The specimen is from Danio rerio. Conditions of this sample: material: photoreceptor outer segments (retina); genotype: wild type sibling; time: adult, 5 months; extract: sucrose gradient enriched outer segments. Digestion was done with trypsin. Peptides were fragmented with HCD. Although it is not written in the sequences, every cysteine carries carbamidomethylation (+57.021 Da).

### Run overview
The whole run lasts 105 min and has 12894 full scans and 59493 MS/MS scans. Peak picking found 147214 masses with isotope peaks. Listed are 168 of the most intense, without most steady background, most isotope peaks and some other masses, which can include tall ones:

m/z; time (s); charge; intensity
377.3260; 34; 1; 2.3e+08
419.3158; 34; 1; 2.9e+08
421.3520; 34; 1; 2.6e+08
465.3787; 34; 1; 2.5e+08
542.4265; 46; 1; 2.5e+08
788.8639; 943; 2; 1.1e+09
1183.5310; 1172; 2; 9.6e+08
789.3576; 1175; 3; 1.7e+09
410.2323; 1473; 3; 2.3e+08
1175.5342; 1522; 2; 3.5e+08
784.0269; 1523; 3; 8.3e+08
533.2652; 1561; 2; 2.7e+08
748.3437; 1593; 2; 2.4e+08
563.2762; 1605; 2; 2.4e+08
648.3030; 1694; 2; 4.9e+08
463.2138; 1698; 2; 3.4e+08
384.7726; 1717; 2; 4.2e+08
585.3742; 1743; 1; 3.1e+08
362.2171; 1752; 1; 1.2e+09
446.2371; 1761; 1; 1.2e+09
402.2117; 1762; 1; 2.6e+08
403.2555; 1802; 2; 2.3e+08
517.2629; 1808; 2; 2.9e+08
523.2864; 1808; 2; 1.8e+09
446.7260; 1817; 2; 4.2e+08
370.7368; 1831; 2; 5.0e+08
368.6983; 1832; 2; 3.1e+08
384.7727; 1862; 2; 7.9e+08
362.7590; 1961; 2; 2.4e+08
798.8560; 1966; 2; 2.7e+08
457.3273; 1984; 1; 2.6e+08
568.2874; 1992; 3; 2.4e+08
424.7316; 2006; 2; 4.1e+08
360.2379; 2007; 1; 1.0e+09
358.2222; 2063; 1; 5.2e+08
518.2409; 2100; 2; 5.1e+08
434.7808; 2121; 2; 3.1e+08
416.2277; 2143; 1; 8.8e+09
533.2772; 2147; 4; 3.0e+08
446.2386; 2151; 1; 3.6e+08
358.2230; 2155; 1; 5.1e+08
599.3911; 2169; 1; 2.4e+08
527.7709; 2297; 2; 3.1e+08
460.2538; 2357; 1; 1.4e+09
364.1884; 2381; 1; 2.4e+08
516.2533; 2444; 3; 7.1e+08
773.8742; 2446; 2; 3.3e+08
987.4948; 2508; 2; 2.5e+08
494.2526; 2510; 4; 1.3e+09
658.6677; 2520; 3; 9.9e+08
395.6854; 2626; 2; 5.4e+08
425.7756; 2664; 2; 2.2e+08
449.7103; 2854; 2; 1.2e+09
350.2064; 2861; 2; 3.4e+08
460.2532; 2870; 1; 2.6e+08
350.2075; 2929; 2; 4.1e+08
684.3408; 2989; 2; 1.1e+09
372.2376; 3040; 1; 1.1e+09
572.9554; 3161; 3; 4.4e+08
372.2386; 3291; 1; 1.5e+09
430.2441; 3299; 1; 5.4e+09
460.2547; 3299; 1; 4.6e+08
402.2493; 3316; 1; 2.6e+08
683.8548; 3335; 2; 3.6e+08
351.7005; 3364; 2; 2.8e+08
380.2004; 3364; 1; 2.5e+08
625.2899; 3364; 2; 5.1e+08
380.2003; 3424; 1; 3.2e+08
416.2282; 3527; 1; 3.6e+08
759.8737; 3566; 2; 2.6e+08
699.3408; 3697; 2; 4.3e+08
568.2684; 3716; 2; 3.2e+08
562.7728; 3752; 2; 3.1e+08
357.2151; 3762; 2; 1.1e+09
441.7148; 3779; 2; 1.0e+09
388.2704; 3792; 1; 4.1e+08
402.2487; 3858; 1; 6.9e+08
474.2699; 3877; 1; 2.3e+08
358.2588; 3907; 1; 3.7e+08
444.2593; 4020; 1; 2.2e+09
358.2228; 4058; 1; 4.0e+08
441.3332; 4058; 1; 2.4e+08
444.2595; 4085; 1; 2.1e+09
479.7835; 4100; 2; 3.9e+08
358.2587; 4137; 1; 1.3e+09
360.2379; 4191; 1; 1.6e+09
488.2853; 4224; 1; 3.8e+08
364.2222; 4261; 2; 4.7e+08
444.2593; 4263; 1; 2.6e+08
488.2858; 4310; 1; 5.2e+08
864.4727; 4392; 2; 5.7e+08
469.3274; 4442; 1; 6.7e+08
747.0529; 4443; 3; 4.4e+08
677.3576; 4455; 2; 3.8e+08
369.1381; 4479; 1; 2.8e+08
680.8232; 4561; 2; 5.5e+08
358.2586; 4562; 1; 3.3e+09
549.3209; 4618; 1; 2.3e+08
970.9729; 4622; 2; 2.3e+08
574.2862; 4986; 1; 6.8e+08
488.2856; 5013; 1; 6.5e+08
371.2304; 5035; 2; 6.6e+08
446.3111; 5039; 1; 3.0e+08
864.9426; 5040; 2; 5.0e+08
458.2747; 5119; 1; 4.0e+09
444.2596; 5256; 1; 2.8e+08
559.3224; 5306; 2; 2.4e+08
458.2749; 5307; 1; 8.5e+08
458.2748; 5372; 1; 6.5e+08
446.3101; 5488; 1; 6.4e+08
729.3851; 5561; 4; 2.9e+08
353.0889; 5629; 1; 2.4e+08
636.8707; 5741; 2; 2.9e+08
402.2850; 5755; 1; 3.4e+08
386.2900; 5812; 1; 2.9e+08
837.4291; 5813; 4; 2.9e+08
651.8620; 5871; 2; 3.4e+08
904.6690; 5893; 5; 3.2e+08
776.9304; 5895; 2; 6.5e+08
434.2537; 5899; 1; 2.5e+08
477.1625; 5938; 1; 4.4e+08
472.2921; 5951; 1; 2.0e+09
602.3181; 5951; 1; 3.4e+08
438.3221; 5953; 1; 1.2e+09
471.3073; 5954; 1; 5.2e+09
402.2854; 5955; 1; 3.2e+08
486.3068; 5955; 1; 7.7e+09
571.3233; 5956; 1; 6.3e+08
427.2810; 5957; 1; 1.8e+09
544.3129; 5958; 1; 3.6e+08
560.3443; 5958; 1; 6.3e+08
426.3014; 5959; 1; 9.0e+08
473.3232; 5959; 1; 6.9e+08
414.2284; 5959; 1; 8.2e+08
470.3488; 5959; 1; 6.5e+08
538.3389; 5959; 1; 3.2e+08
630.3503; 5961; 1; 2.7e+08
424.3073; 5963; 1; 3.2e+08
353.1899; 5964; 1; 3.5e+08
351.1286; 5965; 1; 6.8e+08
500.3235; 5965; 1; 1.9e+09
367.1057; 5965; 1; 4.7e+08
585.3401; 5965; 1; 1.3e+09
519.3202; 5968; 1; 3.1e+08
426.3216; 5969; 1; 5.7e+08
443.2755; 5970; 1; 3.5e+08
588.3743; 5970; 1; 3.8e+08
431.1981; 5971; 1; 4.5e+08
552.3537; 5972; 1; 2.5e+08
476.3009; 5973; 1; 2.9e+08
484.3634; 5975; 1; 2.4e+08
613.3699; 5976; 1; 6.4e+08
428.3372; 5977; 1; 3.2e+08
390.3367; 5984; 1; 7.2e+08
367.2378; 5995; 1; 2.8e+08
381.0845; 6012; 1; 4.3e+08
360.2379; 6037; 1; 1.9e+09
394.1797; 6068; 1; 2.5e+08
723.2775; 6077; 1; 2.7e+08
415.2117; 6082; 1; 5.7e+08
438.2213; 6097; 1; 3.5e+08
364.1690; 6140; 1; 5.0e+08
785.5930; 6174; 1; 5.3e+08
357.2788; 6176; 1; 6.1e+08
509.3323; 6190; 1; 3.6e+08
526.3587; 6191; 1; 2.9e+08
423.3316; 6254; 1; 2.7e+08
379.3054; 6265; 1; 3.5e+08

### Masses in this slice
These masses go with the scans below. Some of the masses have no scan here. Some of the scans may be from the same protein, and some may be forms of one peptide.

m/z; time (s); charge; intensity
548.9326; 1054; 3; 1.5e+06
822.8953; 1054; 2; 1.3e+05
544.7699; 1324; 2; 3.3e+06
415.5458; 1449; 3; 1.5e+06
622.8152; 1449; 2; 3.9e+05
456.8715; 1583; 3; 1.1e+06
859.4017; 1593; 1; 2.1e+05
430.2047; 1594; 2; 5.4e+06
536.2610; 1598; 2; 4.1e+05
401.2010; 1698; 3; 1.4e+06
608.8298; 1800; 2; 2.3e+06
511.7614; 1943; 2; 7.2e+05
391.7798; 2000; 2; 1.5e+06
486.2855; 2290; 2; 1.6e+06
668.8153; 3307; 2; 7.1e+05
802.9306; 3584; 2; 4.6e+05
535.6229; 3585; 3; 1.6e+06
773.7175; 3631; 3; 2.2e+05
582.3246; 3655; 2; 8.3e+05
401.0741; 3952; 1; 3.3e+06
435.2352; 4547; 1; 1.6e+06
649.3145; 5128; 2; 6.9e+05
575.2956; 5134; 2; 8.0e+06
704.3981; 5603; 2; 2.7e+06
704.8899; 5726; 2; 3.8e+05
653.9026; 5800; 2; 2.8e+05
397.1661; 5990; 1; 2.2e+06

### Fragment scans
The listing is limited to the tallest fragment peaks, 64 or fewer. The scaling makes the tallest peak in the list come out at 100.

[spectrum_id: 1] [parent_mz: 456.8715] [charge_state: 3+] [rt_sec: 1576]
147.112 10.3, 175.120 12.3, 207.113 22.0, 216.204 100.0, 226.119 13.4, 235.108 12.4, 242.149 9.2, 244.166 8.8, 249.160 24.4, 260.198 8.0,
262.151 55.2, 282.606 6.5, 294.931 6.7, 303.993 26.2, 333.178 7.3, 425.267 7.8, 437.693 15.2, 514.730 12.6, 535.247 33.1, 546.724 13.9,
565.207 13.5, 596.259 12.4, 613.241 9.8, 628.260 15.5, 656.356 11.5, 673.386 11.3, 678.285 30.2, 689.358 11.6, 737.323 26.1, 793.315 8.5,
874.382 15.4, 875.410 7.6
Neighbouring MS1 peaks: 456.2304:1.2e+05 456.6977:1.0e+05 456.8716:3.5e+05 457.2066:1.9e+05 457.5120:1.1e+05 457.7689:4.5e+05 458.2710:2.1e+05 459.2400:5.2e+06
Candidate: none found

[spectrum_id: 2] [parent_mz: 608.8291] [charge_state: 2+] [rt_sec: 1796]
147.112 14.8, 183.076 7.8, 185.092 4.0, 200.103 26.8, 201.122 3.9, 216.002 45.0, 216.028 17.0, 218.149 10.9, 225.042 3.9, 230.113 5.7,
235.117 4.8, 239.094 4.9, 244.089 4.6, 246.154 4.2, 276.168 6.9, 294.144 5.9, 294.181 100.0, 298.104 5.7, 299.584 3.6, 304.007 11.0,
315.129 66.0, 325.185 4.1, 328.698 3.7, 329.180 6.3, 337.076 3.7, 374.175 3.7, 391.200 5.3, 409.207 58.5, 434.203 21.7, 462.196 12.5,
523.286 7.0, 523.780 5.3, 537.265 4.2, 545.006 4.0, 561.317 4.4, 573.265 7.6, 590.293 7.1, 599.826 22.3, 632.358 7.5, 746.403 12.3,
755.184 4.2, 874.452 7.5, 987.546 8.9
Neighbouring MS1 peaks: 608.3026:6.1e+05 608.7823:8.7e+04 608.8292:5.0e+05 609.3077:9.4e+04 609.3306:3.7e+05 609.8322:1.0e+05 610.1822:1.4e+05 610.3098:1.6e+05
Candidate: QTLQNATIEAK
Confidence: secure
From: Serine/threonine-protein phosphatase (ppp3cca, A0A286YA34)
Assigned peaks: y1+ 147.112, y2-NH3+ 201.122, y2+ 218.149, b2+ 230.113, b3-H2O+ 325.185, y3-H2O+ 329.180, y5+ 561.317, parent-H2O++ 599.826, y6+ 632.358, y7+ 746.403, y8+ 874.452, y9+ 987.546

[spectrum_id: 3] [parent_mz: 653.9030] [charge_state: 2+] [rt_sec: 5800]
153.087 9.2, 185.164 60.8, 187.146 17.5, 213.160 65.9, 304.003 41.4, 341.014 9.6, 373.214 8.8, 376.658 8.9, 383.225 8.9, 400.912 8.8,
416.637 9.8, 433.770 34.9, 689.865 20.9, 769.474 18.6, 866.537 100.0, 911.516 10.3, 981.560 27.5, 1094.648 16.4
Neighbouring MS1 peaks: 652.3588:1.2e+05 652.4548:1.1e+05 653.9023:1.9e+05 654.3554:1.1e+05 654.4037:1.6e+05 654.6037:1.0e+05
Candidate: VLLDPPLIALDK
Confidence: probable
From: Calsyntenin-1 (clstn1, F1R520)
Assigned peaks: a2+ 185.164, b2+ 213.160, y8++ 433.770, y7+ 769.474, y8+ 866.537, y9+ 981.560, y10+ 1094.648

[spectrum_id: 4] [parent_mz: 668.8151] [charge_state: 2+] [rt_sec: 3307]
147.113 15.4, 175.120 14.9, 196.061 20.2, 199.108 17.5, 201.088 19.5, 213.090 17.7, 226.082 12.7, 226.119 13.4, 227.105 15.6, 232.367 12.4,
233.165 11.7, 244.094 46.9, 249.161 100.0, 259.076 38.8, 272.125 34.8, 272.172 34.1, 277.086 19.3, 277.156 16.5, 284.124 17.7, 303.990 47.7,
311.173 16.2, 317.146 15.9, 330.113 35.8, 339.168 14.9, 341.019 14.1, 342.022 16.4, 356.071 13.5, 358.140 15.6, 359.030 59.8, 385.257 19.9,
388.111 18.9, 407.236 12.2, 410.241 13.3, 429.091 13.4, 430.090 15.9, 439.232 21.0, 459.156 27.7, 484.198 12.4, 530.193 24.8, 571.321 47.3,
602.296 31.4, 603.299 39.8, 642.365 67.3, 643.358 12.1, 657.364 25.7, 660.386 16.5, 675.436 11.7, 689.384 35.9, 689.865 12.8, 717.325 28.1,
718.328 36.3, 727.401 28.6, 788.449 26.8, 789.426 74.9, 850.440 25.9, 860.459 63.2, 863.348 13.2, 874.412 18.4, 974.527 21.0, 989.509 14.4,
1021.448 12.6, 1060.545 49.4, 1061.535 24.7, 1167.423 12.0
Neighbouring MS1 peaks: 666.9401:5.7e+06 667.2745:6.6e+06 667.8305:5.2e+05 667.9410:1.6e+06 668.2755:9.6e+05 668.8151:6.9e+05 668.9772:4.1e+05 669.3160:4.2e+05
Candidate: EM[Oxidation]AEAFAGEIPR
Confidence: secure
From: AP-2 complex subunit alpha (ap2a1, A0AB32TP30)
Assigned peaks: y1+ 175.120, b2-H2O+ 259.076, internal AEA 272.125, y2+ 272.172, b2+ 277.086, b3-CH4SO+ 284.124, b3-H2O+ 330.113, y3+ 385.257, b4-H2O+ 459.156, b5-H2O+ 530.193, y5+ 571.321, y6+ 642.365, y7+ 789.426, y8+ 860.459, y9+ 989.509, y10+ 1060.545

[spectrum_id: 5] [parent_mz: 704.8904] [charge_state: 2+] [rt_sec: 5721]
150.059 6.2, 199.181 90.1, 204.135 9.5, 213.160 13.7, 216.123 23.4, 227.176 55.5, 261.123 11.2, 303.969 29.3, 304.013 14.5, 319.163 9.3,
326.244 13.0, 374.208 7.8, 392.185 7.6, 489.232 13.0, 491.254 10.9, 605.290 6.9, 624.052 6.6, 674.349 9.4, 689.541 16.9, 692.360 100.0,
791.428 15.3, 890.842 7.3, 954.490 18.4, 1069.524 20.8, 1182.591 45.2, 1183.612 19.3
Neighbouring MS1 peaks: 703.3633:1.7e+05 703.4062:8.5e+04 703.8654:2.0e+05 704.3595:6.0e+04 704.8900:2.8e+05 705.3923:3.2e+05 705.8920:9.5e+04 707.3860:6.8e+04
Candidate: LILDYVPYIN[Deamidated]GK
Confidence: secure
From: Cytochrome b-c1 complex subunit 10 (si:ch1073-325m22.2, A0A8M1NX84)
Assigned peaks: a2+ 199.181, y2+ 204.135, b2+ 227.176, internal PY 261.123, y3+ 319.163, internal PYI 374.208, internal LDY 392.185, internal PYIN[Deamidated] 489.232, internal LDYV 491.254, y6+ 692.360, y7+ 791.428, y8+ 954.490, y9+ 1069.524, y10+ 1182.591

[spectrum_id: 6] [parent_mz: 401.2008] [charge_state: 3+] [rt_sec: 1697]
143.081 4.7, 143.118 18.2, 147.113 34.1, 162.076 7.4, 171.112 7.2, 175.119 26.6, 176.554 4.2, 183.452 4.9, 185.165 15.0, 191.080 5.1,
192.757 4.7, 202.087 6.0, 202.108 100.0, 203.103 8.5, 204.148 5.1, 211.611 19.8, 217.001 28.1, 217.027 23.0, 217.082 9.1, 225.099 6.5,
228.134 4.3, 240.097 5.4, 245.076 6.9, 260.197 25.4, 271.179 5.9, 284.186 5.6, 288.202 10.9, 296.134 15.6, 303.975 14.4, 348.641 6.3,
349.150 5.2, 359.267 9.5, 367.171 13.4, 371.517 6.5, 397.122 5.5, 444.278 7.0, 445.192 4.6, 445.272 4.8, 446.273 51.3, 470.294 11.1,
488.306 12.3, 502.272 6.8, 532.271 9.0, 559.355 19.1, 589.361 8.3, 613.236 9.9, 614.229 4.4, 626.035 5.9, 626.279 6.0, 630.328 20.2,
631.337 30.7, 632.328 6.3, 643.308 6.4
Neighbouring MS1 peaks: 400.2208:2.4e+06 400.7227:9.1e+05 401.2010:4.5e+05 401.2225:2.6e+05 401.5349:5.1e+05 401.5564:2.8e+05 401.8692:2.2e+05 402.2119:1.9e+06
Candidate: ASHAMDTEVIK
Confidence: secure
From: AP-2 complex subunit alpha (ap2a1, A0AB32TP30)
Assigned peaks: y1+ 147.113, y2+ 260.197, b3+ 296.134, b7-H2O++ 348.641, y3+ 359.267, b4+ 367.171, internal DTEV 445.192, y4-H2O+ 470.294, y4+ 488.306, y5+ 589.361, b6+ 613.236

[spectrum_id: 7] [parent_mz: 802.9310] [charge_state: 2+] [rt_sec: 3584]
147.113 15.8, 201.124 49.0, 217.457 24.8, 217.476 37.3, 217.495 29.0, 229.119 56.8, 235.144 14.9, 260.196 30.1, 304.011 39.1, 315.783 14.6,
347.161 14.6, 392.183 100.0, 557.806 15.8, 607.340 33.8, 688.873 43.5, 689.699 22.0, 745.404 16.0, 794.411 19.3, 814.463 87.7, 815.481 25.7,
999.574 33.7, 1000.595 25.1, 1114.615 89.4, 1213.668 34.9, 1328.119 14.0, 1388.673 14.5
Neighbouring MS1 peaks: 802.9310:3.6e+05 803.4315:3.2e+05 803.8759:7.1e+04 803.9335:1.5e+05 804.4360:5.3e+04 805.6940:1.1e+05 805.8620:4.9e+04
Candidate: DLYVDGKPNTELLK
Confidence: secure
From: Serine/threonine-protein phosphatase (ppp3cca, A0A286YA34)
Assigned peaks: y1+ 147.113, a2+ 201.124, b2+ 229.119, y2+ 260.196, b3+ 392.183, y10++ 557.806, y11++ 607.340, y12++ 688.873, y13++ 745.404, parent-NH3++ 794.411, y7+ 814.463, y9+ 999.574, y10+ 1114.615, y11+ 1213.668

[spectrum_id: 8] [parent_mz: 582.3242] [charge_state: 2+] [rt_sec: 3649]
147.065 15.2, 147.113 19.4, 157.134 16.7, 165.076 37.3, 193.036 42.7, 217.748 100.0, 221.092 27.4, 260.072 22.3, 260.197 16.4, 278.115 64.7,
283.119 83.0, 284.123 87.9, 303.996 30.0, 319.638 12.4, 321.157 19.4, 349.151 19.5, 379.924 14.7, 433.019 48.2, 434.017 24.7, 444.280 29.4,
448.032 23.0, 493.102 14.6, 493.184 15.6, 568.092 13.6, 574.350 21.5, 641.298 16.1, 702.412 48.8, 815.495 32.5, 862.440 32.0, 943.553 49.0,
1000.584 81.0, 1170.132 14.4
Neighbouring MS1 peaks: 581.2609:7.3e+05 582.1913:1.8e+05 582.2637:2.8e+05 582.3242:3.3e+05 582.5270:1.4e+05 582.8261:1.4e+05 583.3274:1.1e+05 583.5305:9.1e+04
Candidate: YGGALQNLSLK
Confidence: secure
From: AP-2 complex subunit alpha (ap2a1, A0AB32TP30)
Assigned peaks: y1+ 147.113, b2+ 221.092, y2+ 260.197, b3+ 278.115, a4+ 321.157, b4+ 349.151, y5+ 574.350, y6+ 702.412, y7+ 815.495, y9+ 943.553, y10+ 1000.584

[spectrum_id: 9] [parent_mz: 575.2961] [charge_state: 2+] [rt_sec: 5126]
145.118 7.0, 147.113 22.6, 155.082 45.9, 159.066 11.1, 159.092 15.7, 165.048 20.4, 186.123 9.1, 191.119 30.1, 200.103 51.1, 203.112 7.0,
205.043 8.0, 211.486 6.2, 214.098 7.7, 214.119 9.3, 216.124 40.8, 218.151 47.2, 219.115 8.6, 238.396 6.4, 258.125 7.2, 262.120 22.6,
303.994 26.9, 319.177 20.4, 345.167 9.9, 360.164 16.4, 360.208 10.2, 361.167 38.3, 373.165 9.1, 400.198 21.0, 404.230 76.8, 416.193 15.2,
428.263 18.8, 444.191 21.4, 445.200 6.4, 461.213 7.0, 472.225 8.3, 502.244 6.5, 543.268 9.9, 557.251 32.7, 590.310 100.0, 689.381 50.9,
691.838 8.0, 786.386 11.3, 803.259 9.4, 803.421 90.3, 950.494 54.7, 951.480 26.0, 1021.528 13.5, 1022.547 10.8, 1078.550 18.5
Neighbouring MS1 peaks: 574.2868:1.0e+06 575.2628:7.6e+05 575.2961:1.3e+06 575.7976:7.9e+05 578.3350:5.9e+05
Candidate: AGAFNVWWAK
Confidence: secure
From: 6.8 kDa mitochondrial proteolipid-like (atp5mj, B3DFK4)
Assigned peaks: y1+ 147.113, immonium W 159.092, internal NV-CO 186.123, internal AF-CO 191.119, b3+ 200.103, internal NV 214.119, y2+ 218.151, internal AF 219.115, internal WA 258.125, internal FN 262.120, internal WW 373.165, internal NVW 400.198, y3+ 404.230, b5-NH3+ 444.191, b5+ 461.213, y4+ 590.310, y5+ 689.381, y6+ 803.421, y7+ 950.494, y8+ 1021.528, y9+ 1078.550

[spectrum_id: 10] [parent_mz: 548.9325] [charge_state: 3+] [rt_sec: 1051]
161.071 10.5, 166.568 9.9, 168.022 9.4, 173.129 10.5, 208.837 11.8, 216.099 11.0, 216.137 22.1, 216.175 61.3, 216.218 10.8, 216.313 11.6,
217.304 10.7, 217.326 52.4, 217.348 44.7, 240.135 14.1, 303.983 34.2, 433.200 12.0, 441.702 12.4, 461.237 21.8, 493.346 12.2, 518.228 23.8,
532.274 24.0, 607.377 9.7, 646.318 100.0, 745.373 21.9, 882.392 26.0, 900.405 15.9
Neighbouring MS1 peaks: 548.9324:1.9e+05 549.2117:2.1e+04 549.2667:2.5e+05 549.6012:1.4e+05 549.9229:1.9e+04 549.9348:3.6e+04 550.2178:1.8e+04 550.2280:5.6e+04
Candidate: DGQKPDGTTVNAANEK
Confidence: probable
From: Serine/threonine-protein phosphatase (ppp3cca, A0A286YA34)
Assigned peaks: b9-H2O++ 441.702, y4+ 461.237, y5+ 532.274, y6+ 646.318, b9-H2O+ 882.392, b9+ 900.405

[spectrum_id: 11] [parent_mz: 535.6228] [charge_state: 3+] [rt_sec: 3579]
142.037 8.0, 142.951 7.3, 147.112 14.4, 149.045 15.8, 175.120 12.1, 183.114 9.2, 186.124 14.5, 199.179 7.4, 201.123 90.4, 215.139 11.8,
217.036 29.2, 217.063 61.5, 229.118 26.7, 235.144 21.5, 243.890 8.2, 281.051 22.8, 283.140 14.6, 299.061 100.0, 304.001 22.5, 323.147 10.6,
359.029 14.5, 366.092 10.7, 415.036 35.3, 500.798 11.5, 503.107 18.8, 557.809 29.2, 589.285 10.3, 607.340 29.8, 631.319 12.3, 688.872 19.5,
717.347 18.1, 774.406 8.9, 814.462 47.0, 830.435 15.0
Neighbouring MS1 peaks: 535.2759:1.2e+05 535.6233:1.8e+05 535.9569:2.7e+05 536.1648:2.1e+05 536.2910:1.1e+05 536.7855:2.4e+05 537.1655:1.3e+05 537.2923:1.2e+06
The same neutral mass as scan 7, at another charge and at about the same time. The peaks in common include scan 7's b2+, y1+, y7+, y10++, y11++ and y12++.
Candidate: DLYVDGKPNTELLK
Confidence: probable
From: Serine/threonine-protein phosphatase (ppp3cca, A0A286YA34)
Assigned peaks: y1+ 147.112, a2+ 201.123, b2+ 229.118, y10++ 557.809, y11++ 607.340, y12++ 688.872, y7+ 814.462

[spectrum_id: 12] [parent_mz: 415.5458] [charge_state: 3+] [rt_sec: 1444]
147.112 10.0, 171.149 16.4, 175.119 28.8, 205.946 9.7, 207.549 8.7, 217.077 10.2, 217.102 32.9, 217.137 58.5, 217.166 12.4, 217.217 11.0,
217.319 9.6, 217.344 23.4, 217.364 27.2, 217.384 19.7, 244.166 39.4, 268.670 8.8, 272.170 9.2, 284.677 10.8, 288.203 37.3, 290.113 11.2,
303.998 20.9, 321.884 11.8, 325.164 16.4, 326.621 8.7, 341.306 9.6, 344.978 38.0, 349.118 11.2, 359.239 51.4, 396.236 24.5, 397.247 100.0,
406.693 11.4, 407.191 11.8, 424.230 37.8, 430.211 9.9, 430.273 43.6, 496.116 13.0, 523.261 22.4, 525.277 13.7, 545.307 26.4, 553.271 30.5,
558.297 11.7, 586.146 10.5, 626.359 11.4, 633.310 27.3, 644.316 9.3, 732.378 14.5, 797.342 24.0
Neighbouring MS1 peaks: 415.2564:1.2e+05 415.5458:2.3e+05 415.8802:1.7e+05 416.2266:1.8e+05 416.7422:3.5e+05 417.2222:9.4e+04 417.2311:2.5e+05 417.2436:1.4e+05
Candidate: EGRVEEDAALR
Confidence: secure
From: Serine/threonine-protein phosphatase (ppp3cca, A0A286YA34)
Assigned peaks: y1+ 175.119, y2+ 288.203, b3-H2O+ 325.164, y3+ 359.239, b4-H2O+ 424.230, y4+ 430.273, y5+ 545.307, b5-H2O+ 553.271, y10++ 558.297, b7-H2O+ 797.342

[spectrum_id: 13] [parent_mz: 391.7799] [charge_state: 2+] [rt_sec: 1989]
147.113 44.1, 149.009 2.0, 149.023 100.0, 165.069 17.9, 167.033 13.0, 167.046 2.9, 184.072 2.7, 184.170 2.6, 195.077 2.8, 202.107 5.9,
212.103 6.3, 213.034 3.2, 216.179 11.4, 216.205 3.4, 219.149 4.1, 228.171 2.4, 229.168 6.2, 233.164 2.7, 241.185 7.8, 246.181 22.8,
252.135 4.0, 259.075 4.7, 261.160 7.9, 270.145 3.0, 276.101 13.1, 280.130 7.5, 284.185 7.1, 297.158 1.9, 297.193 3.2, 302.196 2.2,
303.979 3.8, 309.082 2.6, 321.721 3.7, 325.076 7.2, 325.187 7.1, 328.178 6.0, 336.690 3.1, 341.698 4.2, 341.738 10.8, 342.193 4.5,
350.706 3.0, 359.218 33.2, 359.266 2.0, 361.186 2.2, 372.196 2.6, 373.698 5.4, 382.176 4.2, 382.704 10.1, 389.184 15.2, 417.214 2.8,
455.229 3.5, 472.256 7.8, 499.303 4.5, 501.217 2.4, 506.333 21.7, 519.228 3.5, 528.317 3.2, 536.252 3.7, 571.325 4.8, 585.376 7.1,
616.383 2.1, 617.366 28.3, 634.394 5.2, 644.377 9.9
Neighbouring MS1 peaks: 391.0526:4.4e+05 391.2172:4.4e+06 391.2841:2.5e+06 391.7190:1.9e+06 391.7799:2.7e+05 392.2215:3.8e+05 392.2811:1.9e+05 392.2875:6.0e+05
Candidate: no confident match

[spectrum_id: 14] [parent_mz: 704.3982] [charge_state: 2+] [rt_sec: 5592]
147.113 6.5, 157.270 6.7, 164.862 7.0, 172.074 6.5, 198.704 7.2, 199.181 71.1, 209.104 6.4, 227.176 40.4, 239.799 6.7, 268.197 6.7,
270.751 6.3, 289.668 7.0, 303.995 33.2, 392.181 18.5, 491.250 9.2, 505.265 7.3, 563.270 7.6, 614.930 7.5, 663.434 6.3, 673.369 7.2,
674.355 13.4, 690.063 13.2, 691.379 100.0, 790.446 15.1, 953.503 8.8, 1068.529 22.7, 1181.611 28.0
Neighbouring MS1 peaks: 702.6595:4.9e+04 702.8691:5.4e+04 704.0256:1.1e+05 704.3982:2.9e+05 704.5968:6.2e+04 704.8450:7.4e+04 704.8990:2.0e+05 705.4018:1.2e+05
Relative to scan 5, this peptide measures about 0.98 Da lighter. Shared peaks include that scan's b2+. Shifted by that mass: that scan's y6+ to 691.379, y7+ to 790.446, y8+ to 953.503, y9+ to 1068.529, y10+ to 1181.611.
Candidate: LILDYVPYINGK
Confidence: secure
From: Cytochrome b-c1 complex subunit 10 (si:ch1073-325m22.2, A0A8M1NX84)
Assigned peaks: y1+ 147.113, a2+ 199.181, b2+ 227.176, internal LDY 392.181, internal LDYV 491.250, internal ILDY 505.265, y6-NH3+ 674.355, y6+ 691.379, y7+ 790.446, y8+ 953.503, y9+ 1068.529, y10+ 1181.611

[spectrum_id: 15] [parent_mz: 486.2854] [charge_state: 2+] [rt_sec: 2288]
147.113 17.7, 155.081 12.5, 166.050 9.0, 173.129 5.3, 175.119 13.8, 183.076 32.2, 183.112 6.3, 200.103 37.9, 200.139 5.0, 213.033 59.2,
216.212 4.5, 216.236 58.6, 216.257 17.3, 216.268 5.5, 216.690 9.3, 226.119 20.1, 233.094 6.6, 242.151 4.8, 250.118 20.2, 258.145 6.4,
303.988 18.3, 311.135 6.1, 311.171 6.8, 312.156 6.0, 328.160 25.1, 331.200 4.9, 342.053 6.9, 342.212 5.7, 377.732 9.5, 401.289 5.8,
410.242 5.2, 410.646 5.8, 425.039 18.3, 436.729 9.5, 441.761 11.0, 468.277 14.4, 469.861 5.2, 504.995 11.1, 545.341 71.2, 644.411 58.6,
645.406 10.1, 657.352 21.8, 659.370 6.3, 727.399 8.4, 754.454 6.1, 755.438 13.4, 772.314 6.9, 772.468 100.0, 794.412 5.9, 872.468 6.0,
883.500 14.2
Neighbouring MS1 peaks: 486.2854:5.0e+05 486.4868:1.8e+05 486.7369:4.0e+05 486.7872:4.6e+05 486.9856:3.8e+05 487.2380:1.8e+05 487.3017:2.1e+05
Candidate: AQQVGSLLR
Confidence: secure
From: AP-2 complex subunit alpha (ap2a1, A0AB32TP30)
Assigned peaks: y1+ 175.119, b2-NH3+ 183.076, b2+ 200.103, internal GSL 258.145, b3-NH3+ 311.135, b3+ 328.160, y7-H2O++ 377.732, y3+ 401.289, y8-H2O++ 441.761, y5+ 545.341, y6+ 644.411, y7-H2O+ 754.454, y7-NH3+ 755.438, y7+ 772.468, y8-NH3+ 883.500

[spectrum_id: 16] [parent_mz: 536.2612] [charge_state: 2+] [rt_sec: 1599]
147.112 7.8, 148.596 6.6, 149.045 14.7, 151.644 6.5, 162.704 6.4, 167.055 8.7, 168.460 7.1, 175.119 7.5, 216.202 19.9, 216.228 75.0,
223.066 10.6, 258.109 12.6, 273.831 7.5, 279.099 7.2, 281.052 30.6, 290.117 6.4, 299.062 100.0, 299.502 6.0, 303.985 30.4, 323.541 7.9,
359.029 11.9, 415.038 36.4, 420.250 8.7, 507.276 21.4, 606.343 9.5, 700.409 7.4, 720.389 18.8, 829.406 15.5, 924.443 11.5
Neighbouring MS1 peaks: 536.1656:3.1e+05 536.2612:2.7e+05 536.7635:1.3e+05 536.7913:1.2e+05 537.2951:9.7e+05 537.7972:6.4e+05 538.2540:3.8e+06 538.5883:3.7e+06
Candidate: FGM[Oxidation]NVSSVSK
Confidence: probable
From: SAP domain-containing ribonucleoprotein isoform X1 (sarnp, A0AC58GQG8)
Assigned peaks: y1+ 147.112, y5+ 507.276, y6+ 606.343, y7+ 720.389, y9+ 924.443

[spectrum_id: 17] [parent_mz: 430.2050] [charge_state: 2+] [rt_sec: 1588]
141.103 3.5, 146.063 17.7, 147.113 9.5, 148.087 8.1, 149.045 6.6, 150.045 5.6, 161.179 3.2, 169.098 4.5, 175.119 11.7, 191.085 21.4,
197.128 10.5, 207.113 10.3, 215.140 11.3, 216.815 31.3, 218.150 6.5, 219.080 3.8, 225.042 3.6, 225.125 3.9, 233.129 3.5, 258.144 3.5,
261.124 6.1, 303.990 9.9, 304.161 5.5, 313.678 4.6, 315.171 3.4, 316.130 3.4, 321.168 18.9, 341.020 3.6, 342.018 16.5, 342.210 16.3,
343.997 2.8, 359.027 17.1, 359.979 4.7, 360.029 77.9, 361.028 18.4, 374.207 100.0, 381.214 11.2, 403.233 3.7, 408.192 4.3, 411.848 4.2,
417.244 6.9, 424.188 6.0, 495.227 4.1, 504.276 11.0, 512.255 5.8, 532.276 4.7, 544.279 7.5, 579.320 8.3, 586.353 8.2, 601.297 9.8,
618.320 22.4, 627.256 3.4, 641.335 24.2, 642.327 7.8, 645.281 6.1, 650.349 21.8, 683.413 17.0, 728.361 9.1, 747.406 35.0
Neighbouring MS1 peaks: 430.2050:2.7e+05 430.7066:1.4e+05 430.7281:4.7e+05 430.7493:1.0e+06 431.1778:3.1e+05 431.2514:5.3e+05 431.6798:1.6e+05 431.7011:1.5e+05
Candidate: MSPYYAK
Confidence: secure
From: 6.8 kDa mitochondrial proteolipid-like (atp5mj, B3DFK4)
Assigned peaks: y1+ 147.113, a2+ 191.085, y2+ 218.150, b2+ 219.080, b3+ 316.130, y5++ 321.168, y3+ 381.214, y4+ 544.279, y5+ 641.335, y6+ 728.361

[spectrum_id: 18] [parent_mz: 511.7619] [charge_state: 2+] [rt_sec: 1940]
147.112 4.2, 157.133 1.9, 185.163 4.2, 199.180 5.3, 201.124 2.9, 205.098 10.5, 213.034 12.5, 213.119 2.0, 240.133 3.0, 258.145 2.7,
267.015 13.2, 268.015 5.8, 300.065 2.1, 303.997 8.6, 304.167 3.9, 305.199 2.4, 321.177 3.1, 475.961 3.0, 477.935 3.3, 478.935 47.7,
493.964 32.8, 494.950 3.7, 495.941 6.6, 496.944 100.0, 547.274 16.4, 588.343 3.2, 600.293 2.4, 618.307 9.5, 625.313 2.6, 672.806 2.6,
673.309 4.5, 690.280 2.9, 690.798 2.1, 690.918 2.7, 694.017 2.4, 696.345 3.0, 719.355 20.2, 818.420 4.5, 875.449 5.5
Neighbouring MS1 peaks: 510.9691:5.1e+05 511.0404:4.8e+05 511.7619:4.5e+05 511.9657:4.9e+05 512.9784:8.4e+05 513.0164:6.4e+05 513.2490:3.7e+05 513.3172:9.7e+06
Candidate: FGVTAPESSK
Confidence: secure
From: SAP domain-containing ribonucleoprotein isoform X1 (sarnp, A0AC58GQG8)
Assigned peaks: y1+ 147.112, b2+ 205.098, internal GVT-H2O 240.133, internal GVT 258.145, b3+ 304.167, y3+ 321.177, y5+ 547.274, y6-H2O+ 600.293, y6+ 618.307, y7+ 719.355, y8+ 818.420, y9+ 875.449

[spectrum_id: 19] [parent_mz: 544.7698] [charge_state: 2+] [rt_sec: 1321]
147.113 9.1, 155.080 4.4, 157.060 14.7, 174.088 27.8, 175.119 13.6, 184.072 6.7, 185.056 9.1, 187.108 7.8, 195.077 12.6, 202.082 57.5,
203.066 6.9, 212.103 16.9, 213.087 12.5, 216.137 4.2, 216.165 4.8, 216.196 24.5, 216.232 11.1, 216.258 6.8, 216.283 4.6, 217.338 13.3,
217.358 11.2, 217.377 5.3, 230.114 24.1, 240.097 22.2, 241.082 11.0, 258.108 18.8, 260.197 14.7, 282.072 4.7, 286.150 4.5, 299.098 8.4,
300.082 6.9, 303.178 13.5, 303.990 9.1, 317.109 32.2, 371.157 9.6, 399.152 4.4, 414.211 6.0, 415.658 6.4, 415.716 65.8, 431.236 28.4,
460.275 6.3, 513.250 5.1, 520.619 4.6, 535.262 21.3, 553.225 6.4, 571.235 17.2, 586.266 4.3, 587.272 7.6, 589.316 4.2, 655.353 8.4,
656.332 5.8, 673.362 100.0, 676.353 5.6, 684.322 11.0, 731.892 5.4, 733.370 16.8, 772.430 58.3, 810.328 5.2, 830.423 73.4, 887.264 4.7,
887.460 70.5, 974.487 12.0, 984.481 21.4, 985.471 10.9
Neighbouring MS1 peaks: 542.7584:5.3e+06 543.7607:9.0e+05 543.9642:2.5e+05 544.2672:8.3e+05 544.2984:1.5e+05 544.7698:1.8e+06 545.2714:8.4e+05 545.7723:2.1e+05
Candidate: NSDVELQQR
Confidence: secure
From: AP-2 complex subunit alpha (ap2a1, A0AB32TP30)
Assigned peaks: a2+ 174.088, y1+ 175.119, b2-H2O+ 184.072, b2-NH3+ 185.056, b2+ 202.082, internal SD 203.066, y2-NH3+ 286.150, b3-H2O+ 299.098, b3-NH3+ 300.082, y2+ 303.178, b3+ 317.109, b4-NH3+ 399.152, y3-NH3+ 414.211, y3+ 431.236, y5-H2O+ 655.353, y5-NH3+ 656.332, y5+ 673.362, y6+ 772.430, y7+ 887.460, y8+ 974.487

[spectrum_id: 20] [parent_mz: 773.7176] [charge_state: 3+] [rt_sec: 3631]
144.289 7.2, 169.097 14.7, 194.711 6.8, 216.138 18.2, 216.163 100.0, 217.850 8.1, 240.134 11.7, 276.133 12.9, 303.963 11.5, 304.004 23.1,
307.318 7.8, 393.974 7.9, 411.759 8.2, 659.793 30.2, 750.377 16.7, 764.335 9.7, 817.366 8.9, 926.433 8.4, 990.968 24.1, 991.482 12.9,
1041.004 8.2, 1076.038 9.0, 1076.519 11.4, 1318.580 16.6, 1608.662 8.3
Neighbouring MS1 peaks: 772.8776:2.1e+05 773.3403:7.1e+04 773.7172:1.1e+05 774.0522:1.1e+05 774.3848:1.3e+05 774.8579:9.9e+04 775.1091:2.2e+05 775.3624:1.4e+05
Candidate: APAVESVVLYESEKPSDADQGK
Confidence: uncertain
From: Large ribosomal subunit protein bL32m (mrpl32, F1R044), if the peptide is right
Assigned peaks: b2+ 169.097, b3+ 240.134, y8+ 817.366, y18++ 990.968, y20++ 1076.038

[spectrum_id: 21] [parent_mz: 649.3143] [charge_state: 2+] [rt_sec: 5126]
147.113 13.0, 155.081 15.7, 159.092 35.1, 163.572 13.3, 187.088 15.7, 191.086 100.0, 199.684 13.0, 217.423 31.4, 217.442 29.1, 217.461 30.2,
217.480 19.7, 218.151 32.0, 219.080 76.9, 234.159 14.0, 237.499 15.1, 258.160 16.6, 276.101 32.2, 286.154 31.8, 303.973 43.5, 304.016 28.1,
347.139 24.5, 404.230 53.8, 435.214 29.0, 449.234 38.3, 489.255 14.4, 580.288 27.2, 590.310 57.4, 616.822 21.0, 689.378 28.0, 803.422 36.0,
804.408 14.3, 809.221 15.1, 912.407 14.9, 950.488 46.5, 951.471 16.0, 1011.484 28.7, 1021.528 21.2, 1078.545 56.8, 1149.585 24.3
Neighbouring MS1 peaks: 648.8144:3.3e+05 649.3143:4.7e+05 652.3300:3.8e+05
Candidate: M[Oxidation]AGAFNVWWAK with an M+1 precursor
Confidence: secure
From: 6.8 kDa mitochondrial proteolipid-like (atp5mj, B3DFK4)
Assigned peaks: y1+ 147.113, b2-CH4SO+ 155.081, immonium W 159.092, a2+ 191.086, y2+ 218.151, b2+ 219.080, internal VW-CO 258.160, b3+ 276.101, internal VW 286.154, b4+ 347.139, y3+ 404.230, y4+ 590.310, y5+ 689.378, y6+ 803.422, y7+ 950.488, y8+ 1021.528, y9+ 1078.545, y10+ 1149.585

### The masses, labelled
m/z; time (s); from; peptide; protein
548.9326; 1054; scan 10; DGQKPDGTTVNAANEK; ppp3cca
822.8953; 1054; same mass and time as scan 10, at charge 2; DGQKPDGTTVNAANEK; ppp3cca
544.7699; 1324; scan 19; NSDVELQQR; ap2a1
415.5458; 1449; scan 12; EGRVEEDAALR; ppp3cca
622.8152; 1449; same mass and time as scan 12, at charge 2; EGRVEEDAALR; ppp3cca
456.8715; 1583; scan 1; unknown; -
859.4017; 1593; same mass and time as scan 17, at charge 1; MSPYYAK; atp5mj
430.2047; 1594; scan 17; MSPYYAK; atp5mj
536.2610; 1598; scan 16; FGM[Oxidation]NVSSVSK; sarnp
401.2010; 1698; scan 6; ASHAMDTEVIK; ap2a1
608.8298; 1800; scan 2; QTLQNATIEAK; ppp3cca
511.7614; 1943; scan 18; FGVTAPESSK; sarnp
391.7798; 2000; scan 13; unknown; -
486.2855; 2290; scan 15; AQQVGSLLR; ap2a1
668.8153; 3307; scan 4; EM[Oxidation]AEAFAGEIPR; ap2a1
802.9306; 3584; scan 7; DLYVDGKPNTELLK; ppp3cca
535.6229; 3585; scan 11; DLYVDGKPNTELLK; ppp3cca
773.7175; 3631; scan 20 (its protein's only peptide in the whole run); APAVESVVLYESEKPSDADQGK (uncertain); mrpl32, if the peptide is right (rests on one peptide)
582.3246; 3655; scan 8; YGGALQNLSLK; ap2a1
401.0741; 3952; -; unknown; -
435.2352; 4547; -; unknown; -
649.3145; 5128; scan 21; M[Oxidation]AGAFNVWWAK with an M+1 precursor; atp5mj
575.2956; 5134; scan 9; AGAFNVWWAK; atp5mj
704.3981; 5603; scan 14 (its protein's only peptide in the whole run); LILDYVPYINGK; Cytochrome b-c1 complex subunit 10 (A0A8M1NX84) (rests on one peptide)
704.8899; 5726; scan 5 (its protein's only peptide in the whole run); LILDYVPYIN[Deamidated]GK; Cytochrome b-c1 complex subunit 10 (A0A8M1NX84) (rests on one peptide)
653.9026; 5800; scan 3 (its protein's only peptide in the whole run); VLLDPPLIALDK; clstn1 (rests on one peptide)
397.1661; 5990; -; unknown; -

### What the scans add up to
- Scans 2, 7, 10, 11 and 12: 4 peptides of Serine/threonine-protein phosphatase (ppp3cca, A0A286YA34). These scans cover residues 32-45, 51-61, 441-451 and 486-501 of its 508 residues.
- Scans 4, 6, 8, 15 and 19: 5 peptides of AP-2 complex subunit alpha (ap2a1, A0AB32TP30). These scans cover residues 142-153, 571-579, 849-859, 898-908 and 939-947 of its 980 residues.
- Scans 9, 17 and 21: 3 peptides of 6.8 kDa mitochondrial proteolipid-like (atp5mj, B3DFK4). These scans cover residues 1-18 of its 52 residues.
- Scans 16 and 18: 2 peptides of SAP domain-containing ribonucleoprotein isoform X1 (sarnp, A0AC58GQG8). These scans cover residues 177-186 and 206-215 of its 259 residues.